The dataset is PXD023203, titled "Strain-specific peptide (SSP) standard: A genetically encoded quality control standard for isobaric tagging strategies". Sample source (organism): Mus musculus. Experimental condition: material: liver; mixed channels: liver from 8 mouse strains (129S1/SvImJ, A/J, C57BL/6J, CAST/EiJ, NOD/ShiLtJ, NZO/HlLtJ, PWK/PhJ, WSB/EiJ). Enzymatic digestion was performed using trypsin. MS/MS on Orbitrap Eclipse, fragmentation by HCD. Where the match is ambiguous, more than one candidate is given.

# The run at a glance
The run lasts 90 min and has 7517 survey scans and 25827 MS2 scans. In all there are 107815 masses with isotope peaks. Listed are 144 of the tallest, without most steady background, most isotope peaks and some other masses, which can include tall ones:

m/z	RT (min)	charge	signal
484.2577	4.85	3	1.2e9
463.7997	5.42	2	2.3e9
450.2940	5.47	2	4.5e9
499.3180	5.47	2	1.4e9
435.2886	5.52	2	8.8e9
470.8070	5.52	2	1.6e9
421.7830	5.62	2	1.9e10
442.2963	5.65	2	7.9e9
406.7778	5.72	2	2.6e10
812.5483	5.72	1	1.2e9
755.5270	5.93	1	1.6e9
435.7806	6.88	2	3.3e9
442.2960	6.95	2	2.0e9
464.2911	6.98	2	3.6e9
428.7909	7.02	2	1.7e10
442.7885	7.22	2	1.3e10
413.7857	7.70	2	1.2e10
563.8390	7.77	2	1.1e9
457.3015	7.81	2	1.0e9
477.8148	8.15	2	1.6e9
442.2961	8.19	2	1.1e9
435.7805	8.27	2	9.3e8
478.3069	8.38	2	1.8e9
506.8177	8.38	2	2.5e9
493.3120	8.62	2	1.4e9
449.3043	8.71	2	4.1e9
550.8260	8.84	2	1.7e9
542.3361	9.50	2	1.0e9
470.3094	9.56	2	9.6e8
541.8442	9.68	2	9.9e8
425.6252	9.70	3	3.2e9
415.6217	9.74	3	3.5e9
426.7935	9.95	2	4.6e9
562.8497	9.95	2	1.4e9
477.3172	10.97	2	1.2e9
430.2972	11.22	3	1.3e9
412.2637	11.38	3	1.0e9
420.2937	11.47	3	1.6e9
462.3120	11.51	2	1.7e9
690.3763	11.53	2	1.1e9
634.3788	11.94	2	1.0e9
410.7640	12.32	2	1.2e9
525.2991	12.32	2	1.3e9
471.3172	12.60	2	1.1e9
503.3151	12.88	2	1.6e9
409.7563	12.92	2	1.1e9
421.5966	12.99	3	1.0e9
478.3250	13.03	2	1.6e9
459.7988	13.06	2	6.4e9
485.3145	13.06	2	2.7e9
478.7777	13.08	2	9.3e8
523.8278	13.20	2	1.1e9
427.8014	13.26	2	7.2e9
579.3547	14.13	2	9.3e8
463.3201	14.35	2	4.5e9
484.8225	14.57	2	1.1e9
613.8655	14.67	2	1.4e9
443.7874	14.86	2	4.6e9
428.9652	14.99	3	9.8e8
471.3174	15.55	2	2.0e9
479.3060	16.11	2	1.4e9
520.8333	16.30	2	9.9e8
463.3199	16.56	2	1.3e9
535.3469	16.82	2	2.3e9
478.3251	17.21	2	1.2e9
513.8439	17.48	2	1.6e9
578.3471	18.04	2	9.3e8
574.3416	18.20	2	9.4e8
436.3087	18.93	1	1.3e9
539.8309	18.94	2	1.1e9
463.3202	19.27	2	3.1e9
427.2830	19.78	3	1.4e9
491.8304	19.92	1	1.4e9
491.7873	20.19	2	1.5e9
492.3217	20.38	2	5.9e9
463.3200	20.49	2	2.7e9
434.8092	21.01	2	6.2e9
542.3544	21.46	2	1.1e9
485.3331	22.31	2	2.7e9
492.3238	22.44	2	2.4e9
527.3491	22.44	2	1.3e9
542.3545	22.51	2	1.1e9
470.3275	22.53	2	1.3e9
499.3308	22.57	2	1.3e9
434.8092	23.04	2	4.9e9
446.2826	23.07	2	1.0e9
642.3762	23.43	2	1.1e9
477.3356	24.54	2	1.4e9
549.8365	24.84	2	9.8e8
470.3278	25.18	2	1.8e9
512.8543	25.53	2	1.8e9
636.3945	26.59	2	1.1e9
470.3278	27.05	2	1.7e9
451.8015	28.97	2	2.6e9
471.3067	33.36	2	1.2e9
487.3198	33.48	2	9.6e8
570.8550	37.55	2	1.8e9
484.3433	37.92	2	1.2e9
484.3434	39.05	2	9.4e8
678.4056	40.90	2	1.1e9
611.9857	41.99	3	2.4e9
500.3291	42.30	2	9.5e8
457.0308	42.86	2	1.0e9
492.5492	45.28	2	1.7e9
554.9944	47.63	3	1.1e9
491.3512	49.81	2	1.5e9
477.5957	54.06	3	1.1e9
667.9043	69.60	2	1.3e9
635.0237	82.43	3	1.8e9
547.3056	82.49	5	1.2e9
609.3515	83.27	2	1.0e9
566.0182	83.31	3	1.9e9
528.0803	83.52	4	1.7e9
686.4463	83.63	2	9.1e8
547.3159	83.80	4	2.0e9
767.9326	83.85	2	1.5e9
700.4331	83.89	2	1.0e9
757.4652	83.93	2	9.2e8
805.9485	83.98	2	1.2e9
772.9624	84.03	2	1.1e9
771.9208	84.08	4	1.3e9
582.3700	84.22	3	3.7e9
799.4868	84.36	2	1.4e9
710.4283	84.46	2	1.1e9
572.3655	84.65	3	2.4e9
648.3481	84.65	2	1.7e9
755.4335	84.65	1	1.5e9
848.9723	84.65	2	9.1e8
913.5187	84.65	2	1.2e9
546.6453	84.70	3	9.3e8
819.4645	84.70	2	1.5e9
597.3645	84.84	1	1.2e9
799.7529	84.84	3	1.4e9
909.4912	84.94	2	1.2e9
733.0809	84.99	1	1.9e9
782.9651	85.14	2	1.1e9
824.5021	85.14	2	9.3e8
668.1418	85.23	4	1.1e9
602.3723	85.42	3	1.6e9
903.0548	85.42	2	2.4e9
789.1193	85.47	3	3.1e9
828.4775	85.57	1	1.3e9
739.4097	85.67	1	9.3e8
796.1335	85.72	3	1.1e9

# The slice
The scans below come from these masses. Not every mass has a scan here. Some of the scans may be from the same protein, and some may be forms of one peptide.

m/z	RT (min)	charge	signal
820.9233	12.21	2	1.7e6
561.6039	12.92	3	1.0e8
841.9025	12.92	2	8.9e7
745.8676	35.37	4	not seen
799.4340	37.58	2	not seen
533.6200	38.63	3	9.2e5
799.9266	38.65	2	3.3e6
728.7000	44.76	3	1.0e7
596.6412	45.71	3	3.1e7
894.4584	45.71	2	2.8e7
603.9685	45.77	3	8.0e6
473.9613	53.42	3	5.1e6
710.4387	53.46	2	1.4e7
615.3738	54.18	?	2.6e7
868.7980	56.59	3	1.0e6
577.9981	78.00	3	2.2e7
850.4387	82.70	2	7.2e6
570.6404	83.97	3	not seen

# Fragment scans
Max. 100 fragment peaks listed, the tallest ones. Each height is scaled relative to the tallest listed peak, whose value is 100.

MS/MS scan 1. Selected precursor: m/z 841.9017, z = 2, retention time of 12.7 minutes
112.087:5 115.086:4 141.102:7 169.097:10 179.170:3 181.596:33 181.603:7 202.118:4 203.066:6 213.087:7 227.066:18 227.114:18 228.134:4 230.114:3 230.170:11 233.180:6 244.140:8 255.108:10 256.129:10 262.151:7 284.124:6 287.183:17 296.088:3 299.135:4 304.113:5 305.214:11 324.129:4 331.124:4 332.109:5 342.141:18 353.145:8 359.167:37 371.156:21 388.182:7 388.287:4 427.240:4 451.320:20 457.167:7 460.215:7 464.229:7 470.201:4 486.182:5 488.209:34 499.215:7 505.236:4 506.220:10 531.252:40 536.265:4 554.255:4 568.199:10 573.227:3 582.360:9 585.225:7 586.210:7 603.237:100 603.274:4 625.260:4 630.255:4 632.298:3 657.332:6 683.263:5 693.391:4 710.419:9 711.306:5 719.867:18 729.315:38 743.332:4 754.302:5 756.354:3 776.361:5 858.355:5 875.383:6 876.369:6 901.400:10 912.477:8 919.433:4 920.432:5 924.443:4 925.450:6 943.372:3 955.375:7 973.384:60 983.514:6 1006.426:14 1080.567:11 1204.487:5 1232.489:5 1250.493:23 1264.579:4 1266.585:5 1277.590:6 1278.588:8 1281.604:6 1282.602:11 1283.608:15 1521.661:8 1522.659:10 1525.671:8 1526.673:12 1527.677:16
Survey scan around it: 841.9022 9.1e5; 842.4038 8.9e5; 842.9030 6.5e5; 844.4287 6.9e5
Ion assignments: 451.320 -> y1, 582.360 -> y2, 710.419 -> y3, 912.477 -> y5, 983.514 -> y6, 1080.567 -> y7, 719.867 -> y10²⁺, 332.109 -> b3, 488.209 -> b4, 603.237 -> b5, 858.355 -> b8, 973.384 -> b9, 1232.489 -> b11, 693.391 -> y3-NH3, 227.066 -> b2-H2O, 470.201 -> b4-H2O, 585.225 -> b5-H2O, 586.210 -> b5-NH3, 683.263 -> b6-NH3, 754.302 -> b7-NH3, 955.375 -> b9-H2O, 304.113 -> a3, 460.215 -> a4, 1204.487 -> a11, 256.129 -> int. PAS, 284.124 -> int. DPA, 331.124 -> int. SDQ, 359.167 -> int. DSR, 371.156 -> int. DPAS, 499.215 -> int. PASDQ, 630.255 -> int. PASDQM, 112.087 -> immonium R-NH3, 305.214 -> whole tag
Peptide call: (ac)-SDSRDPASDQMK(tmtpro)
Match confidence: firm

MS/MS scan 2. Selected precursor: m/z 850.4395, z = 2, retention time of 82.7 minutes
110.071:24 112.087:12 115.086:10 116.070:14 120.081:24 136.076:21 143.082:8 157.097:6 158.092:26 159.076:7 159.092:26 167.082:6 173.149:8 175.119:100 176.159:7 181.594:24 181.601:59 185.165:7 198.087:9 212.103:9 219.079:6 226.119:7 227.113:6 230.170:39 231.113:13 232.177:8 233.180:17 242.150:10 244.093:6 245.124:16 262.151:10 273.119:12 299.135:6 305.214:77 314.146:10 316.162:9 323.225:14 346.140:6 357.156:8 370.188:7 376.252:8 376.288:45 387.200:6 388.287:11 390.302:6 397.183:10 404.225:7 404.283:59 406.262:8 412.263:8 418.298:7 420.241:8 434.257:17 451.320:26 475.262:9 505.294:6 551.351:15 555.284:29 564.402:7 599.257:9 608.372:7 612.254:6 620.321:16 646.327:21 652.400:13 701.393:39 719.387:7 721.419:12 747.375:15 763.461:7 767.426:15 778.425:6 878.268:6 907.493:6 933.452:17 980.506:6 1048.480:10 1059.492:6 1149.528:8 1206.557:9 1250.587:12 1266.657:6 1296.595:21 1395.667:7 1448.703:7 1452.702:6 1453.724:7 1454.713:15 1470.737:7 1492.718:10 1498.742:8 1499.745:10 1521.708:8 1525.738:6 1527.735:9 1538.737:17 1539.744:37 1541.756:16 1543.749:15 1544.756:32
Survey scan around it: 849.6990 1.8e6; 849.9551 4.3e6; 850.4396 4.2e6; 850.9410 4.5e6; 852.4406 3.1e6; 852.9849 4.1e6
Ion assignments: 175.119 -> y1, 262.151 -> y2, 404.225 -> y4, 475.262 -> y5, 646.327 -> y8, 747.375 -> y9, 933.452 -> y10, 1048.480 -> y11, 1149.528 -> y12, 1296.595 -> y13, 404.283 -> b1, 551.351 -> b2, 652.400 -> b3, 767.426 -> b4, 158.092 -> y1-NH3, 245.124 -> y2-NH3, 316.162 -> y3-NH3, 387.200 -> y4-NH3, 376.288 -> a1, 273.119 -> int. TGGG, 112.087 -> immonium R-NH3, 120.081 -> immonium F, 159.092 -> immonium W, 305.214 -> whole tag
Peptide call: (tmtpro)-VFTS(fo)WTGGGAAASR
Match confidence: good

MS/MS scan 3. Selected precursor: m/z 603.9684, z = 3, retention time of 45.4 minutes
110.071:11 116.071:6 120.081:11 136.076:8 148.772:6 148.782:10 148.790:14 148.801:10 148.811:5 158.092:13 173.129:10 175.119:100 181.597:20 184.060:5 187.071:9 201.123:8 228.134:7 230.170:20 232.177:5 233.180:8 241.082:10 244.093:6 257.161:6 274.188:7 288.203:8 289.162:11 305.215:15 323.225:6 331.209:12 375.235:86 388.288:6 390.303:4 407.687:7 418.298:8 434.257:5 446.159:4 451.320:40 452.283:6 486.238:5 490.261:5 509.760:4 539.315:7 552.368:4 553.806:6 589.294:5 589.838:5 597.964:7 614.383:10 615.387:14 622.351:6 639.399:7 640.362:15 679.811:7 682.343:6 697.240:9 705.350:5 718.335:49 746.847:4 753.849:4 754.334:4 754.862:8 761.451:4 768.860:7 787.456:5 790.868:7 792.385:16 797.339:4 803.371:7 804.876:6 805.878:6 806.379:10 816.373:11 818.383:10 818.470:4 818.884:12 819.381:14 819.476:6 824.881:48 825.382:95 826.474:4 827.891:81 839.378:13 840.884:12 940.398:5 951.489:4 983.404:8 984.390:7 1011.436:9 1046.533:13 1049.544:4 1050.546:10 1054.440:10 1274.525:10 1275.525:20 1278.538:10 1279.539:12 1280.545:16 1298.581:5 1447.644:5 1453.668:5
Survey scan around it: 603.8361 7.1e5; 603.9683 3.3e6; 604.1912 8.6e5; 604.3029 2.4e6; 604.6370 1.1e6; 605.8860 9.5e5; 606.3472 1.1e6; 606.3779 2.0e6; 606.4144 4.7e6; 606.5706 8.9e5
Ion assignments: 175.119 -> y1, 274.188 -> y2, 375.235 -> y3, 490.261 -> y4, 705.350 -> y7, 792.385 -> y8, 679.811 -> y14²⁺, 452.283 -> b1, 539.315 -> b2, 640.362 -> b3, 158.092 -> y1-NH3, 257.161 -> y2-NH3, 983.404 -> y10-NH3, 1054.440 -> y11-NH3, 622.351 -> b3-H2O, 597.964 -> parent-H2O³⁺, 228.134 -> int. VAG, 120.081 -> immonium F, 305.215 -> whole tag
Peptide call: (tmtpro)-FSTVAGESGSADTVR with a sodium ion in place of a proton (+21.982 Da); the site is not settled
Match confidence: good

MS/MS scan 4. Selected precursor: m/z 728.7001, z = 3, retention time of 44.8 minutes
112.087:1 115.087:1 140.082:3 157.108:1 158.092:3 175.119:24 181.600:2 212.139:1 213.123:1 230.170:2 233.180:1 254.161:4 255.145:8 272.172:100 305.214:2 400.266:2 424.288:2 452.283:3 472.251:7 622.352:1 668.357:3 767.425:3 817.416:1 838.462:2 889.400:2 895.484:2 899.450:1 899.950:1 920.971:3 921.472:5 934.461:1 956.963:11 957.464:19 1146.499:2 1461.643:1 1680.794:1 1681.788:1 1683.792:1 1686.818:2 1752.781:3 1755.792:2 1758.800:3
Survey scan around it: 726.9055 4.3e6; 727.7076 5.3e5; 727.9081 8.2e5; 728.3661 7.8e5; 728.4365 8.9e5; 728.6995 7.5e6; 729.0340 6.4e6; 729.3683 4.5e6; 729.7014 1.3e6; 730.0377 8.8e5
Ion assignments: 175.119 -> y1, 272.172 -> y2, 452.283 -> b1, 668.357 -> b3, 767.425 -> b4, 838.462 -> b5, 895.484 -> b6, 899.450 -> b15²⁺, 956.963 -> b16²⁺, 157.108 -> y1-H2O, 158.092 -> y1-NH3, 254.161 -> y2-H2O, 255.145 -> y2-NH3, 424.288 -> a1, 472.251 -> int. DTVR, 112.087 -> immonium R-NH3, 305.214 -> whole tag, 899.950 -> b15²⁺ M+1, 957.464 -> b16²⁺ M+1
Peptide call: (tmtpro)-FS(fo)TVAGESGSADTVRDPR
Match confidence: speculative
Not ruled out: (tmtpro)-FST(fo)VAGESGSADTVRDPR (speculative)

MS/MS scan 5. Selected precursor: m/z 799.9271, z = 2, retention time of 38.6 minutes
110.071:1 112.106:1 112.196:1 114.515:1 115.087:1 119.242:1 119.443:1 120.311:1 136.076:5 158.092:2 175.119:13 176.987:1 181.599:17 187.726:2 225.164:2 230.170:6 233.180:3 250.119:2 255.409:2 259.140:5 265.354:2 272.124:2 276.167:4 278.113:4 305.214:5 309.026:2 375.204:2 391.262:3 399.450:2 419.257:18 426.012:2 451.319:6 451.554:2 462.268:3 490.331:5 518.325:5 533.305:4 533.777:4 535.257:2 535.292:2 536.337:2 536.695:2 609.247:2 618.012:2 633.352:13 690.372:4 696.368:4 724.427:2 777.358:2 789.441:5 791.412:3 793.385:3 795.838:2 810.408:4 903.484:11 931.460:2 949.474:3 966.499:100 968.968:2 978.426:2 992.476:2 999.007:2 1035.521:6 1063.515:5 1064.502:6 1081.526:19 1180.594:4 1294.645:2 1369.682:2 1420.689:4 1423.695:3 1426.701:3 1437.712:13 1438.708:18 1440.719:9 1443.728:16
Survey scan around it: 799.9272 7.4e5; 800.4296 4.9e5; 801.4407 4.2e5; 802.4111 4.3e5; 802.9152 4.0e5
Ion assignments: 175.119 -> y1, 276.167 -> y2, 462.268 -> y4, 533.305 -> y5, 696.368 -> y6, 810.408 -> y7, 966.499 -> y9, 1081.526 -> y10, 1180.594 -> y11, 419.257 -> b1, 518.325 -> b2, 633.352 -> b3, 690.372 -> b4, 789.441 -> b5, 903.484 -> b6, 158.092 -> y1-NH3, 259.140 -> y2-NH3, 793.385 -> y7-NH3, 949.474 -> y9-NH3, 1063.515 -> y10-H2O, 1064.502 -> y10-NH3, 391.262 -> a1, 490.331 -> a2, 791.412 -> parent-NH3²⁺, 250.119 -> int. NY-CO, 272.124 -> int. VN(deam)G, 278.113 -> int. NY, 136.076 -> immonium Y, 305.214 -> whole tag
Peptide call: (tmtpro)-NVN(deam)GVNYASVTR
Match confidence: firm

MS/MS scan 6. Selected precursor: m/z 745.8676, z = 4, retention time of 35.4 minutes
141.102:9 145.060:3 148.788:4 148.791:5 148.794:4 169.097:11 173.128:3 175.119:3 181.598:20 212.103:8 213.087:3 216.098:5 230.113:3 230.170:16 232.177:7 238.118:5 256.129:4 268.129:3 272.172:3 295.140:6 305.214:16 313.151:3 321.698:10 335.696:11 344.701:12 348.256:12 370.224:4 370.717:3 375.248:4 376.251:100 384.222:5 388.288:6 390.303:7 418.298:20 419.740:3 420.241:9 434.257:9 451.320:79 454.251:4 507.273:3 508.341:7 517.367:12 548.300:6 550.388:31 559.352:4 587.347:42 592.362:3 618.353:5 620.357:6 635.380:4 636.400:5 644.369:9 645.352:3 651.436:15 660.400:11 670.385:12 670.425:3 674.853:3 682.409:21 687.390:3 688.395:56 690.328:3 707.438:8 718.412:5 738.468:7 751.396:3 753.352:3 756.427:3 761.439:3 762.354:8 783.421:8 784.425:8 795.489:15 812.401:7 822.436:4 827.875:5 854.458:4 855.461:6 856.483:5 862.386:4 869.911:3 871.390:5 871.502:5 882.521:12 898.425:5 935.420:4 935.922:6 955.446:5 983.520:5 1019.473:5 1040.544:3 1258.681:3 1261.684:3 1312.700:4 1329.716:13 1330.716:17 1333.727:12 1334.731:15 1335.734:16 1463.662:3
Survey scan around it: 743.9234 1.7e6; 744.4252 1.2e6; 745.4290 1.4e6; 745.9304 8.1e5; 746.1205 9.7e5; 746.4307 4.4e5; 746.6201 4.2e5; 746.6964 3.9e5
Ion assignments: none made
Peptide call: unknown

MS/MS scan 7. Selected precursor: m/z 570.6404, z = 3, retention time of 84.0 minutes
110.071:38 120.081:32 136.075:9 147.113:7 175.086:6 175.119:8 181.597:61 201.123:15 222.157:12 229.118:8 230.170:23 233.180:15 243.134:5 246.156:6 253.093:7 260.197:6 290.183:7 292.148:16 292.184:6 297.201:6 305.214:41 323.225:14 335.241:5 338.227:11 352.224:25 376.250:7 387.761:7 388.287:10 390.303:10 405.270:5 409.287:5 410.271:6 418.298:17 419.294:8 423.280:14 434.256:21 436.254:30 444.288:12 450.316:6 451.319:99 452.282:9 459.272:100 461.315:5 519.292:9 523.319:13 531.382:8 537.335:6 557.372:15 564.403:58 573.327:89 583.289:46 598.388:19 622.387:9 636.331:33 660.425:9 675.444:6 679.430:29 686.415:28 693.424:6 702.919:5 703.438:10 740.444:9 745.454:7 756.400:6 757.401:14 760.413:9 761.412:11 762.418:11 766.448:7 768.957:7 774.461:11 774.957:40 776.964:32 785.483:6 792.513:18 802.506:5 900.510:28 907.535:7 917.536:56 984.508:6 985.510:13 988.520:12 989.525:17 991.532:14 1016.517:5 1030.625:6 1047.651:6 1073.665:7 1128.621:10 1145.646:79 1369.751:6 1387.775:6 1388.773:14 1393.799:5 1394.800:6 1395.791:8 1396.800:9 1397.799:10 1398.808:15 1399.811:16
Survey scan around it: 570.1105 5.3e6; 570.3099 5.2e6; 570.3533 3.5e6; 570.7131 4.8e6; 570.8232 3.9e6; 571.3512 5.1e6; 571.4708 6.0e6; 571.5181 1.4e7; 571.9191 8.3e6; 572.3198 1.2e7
Ion assignments: none made
Peptide call: unidentified

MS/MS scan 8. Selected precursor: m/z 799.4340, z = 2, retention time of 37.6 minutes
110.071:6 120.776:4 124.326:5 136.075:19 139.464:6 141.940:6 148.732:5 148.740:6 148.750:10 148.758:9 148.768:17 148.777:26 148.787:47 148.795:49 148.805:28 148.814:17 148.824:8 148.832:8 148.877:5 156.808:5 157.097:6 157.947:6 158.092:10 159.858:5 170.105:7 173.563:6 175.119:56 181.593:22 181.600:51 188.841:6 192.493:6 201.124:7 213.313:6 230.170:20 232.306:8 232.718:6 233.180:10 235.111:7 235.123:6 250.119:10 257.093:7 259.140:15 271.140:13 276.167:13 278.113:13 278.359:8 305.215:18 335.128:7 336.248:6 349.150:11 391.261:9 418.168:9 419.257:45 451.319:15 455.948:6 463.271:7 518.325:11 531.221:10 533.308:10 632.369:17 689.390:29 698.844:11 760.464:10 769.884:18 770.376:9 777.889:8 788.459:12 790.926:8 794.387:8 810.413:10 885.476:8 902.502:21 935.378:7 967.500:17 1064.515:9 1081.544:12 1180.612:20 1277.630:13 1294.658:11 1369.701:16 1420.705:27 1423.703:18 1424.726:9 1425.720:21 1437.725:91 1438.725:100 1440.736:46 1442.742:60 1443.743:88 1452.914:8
Against scan 5, this peptide measures about 0.99 Da lighter. The peaks in common include scan 5's b1, b2, y1, y2, y5 and y7. Moved by the same mass: that scan's b3 to 632.369, b4 to 689.390, b5 to 788.459, b6 to 902.502.
Ion assignments: 175.119 -> y1, 276.167 -> y2, 533.308 -> y5, 810.413 -> y7, 419.257 -> b1, 518.325 -> b2, 632.369 -> b3, 689.390 -> b4, 788.459 -> b5, 902.502 -> b6, 158.092 -> y1-NH3, 259.140 -> y2-NH3, 885.476 -> b6-NH3, 391.261 -> a1, 760.464 -> a5, 790.926 -> parent-NH3²⁺, 136.075 -> immonium Y, 305.215 -> whole tag
Peptide call: (tmtpro)-NVNGVNYASVTR
Match confidence: firm

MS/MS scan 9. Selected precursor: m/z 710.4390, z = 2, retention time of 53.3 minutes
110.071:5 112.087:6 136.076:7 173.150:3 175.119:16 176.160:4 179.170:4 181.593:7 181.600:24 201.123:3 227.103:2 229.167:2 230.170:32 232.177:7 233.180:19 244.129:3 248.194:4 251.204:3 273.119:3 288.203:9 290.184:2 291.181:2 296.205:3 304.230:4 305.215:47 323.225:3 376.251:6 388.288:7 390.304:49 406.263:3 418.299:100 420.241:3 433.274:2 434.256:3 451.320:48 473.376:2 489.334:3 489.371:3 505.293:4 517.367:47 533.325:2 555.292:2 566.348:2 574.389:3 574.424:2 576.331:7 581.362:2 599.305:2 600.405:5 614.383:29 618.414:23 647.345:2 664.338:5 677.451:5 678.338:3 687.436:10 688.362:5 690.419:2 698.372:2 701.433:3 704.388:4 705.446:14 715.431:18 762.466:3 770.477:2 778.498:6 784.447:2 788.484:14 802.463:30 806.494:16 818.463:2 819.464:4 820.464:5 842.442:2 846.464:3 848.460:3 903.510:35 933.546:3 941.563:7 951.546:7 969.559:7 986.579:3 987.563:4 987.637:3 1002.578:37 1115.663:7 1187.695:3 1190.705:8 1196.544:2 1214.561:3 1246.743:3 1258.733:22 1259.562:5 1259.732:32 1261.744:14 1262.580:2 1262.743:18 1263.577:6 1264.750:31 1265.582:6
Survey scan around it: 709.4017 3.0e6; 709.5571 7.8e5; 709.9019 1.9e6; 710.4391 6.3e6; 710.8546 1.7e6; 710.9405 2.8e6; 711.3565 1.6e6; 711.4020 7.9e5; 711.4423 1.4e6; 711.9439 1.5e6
Ion assignments: 451.320 -> y1, 614.383 -> y2, 715.431 -> y3, 802.463 -> y4, 903.510 -> y5, 1002.578 -> y6, 418.299 -> b1, 517.367 -> b2, 618.414 -> b3, 705.446 -> b4, 806.494 -> b5, 969.559 -> b6, 784.447 -> y4-H2O, 600.405 -> b3-H2O, 687.436 -> b4-H2O, 788.484 -> b5-H2O, 951.546 -> b6-H2O, 390.304 -> a1, 489.371 -> a2, 677.451 -> a4, 778.498 -> a5, 941.563 -> a6, 701.433 -> parent-H2O²⁺, 201.123 -> int. VT, 136.076 -> immonium Y, 305.215 -> whole tag
Peptide call: (tmtpro)-IVTSTYK(tmtpro)
Match confidence: firm

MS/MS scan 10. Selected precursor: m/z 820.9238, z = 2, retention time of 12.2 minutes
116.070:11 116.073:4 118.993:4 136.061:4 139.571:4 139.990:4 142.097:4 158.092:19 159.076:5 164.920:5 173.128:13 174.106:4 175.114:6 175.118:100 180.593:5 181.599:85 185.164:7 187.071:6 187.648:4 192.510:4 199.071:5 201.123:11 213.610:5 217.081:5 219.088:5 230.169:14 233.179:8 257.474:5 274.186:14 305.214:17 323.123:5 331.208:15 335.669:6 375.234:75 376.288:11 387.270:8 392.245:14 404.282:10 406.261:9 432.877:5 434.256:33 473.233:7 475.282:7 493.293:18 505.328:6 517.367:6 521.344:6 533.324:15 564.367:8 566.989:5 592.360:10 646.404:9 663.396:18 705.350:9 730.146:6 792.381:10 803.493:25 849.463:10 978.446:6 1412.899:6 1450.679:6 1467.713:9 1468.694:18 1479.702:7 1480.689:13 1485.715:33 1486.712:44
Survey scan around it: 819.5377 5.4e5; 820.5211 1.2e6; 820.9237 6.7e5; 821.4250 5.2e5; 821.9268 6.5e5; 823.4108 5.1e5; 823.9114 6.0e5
Compared with scan 3, the neutral mass is about 169.05 Da lighter. The peaks in common include that scan's y1, y2, y3, y7 and y8.
Ion assignments: 175.118 -> y1, 274.186 -> y2, 375.234 -> y3, 705.350 -> y7, 792.381 -> y8, 978.446 -> y10, 392.245 -> b1, 493.293 -> b2, 592.360 -> b3, 663.396 -> b4, 849.463 -> b6, 158.092 -> y1-NH3, 473.233 -> y4-NH3, 475.282 -> b2-H2O, 564.367 -> a3, 305.214 -> whole tag
Peptide call: (tmtpro)-STVAGESGSADTVR
Match confidence: firm

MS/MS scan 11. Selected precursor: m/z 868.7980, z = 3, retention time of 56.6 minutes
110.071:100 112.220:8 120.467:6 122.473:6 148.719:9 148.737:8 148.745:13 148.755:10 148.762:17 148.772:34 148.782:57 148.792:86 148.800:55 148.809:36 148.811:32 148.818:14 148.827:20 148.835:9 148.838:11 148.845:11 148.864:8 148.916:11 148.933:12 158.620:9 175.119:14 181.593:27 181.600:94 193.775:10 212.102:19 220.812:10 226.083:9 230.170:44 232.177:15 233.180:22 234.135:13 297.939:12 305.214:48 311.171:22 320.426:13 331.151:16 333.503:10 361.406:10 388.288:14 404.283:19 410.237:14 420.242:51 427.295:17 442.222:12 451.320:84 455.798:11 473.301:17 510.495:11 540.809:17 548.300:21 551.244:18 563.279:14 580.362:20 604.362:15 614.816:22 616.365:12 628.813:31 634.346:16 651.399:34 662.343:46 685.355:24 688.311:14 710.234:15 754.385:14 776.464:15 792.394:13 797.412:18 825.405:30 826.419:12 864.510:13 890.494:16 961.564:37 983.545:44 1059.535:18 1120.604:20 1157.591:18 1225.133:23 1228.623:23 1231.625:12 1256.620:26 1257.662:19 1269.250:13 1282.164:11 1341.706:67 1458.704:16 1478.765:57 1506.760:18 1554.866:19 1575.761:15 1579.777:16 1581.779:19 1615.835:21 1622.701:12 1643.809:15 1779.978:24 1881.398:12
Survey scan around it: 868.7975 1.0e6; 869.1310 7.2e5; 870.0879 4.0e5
Ion assignments: none made
Peptide call: none found

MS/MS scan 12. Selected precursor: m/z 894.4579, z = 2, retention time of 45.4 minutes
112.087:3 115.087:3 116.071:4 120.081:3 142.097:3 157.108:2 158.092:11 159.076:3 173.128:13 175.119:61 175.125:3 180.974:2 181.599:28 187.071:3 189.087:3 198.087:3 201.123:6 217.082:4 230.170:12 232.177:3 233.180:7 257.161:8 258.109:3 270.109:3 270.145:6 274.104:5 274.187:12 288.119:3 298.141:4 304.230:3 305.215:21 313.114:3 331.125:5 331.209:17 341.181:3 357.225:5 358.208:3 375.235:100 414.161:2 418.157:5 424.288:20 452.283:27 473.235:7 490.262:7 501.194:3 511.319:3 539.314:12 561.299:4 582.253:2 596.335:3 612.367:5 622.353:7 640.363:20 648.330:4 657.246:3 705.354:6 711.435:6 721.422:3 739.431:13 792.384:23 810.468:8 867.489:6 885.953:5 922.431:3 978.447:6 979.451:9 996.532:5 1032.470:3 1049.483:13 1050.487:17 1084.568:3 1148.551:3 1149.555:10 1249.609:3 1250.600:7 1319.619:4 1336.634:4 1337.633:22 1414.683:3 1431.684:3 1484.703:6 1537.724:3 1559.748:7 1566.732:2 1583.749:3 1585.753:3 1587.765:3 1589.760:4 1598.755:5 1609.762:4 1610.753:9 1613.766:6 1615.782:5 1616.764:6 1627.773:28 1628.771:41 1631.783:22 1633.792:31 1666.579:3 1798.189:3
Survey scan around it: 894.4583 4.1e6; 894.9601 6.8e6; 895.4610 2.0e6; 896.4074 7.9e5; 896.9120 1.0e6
Against scan 3, this peptide measures about 21.98 Da lighter. The peaks in common include that scan's b2, b3, y1, y2, y3, y4, y7 and y8.
Ion assignments: 175.119 -> y1, 274.187 -> y2, 375.235 -> y3, 490.262 -> y4, 561.299 -> y5, 648.330 -> y6, 705.354 -> y7, 792.384 -> y8, 978.447 -> y10, 1049.483 -> y11, 1148.551 -> y12, 1249.609 -> y13, 1336.634 -> y14, 452.283 -> b1, 539.314 -> b2, 640.363 -> b3, 739.431 -> b4, 810.468 -> b5, 867.489 -> b6, 996.532 -> b7, 157.108 -> y1-H2O, 158.092 -> y1-NH3, 257.161 -> y2-NH3, 357.225 -> y3-H2O, 358.208 -> y3-NH3, 473.235 -> y4-NH3, 622.353 -> b3-H2O, 721.422 -> b4-H2O, 424.288 -> a1, 511.319 -> a2, 612.367 -> a3, 711.435 -> a4, 885.953 -> parent-NH3²⁺, 159.076 -> int. SA, 173.128 -> int. TV-CO, 187.071 -> int. GE, 189.087 -> int. ST, 201.123 -> int. TV, 217.082 -> int. ES, 258.109 -> int. AGE, 270.109 -> int. ADT-H2O, 274.104 -> int. GES, 288.119 -> int. ADT, 331.125 -> int. GESG, 112.087 -> immonium R-NH3, 120.081 -> immonium F, 305.215 -> whole tag, 1050.487 -> y11 M+1
Peptide call: (tmtpro)-FSTVAGESGSADTVR
Match confidence: firm

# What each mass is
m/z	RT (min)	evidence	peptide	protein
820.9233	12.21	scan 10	(tmtpro)-STVAGESGSADTVR	a variant or close relative of Cat
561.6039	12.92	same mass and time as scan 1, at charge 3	(ac)-SDSRDPASDQMK(tmtpro)	Cat
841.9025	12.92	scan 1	(ac)-SDSRDPASDQMK(tmtpro)	Cat
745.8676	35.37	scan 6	unlabelled	-
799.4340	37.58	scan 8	(tmtpro)-NVNGVNYASVTR	Ctsz
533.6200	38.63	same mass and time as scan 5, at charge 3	(tmtpro)-NVN(deam)GVNYASVTR	Ctsz
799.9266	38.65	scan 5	(tmtpro)-NVN(deam)GVNYASVTR	Ctsz
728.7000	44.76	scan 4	(tmtpro)-FS(fo)TVAGESGSADTVRDPR (only a guess)	a variant or close relative of Cat, if the peptide is right
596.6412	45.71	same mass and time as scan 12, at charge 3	(tmtpro)-FSTVAGESGSADTVR	a variant or close relative of Cat
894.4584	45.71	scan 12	(tmtpro)-FSTVAGESGSADTVR	a variant or close relative of Cat
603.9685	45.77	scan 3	(tmtpro)-FSTVAGESGSADTVR + a sodium ion in place of a proton (+21.982 Da) (site open)	a variant or close relative of Cat
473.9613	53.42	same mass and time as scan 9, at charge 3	(tmtpro)-IVTSTYK(tmtpro)	Ctsz
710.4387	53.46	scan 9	(tmtpro)-IVTSTYK(tmtpro)	Ctsz
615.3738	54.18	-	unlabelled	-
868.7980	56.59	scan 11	unlabelled	-
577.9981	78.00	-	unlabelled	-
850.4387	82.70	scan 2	(tmtpro)-VFTS(fo)WTGGGAAASR	Protease 1 (P15636) of Achromobacter lyticus, a contaminant
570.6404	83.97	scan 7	unlabelled	-

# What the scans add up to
- Scans 1, 3, 10 and 12: 3 peptides of Catalase (Cat, P24270) or of its close relatives. Scan 4 may belong here too.
- Scans 5, 8 and 9: 2 peptides of Cathepsin Z (Ctsz, Q9WUU7). These scans cover residues 72-83 and 278-284 of its 306 residues.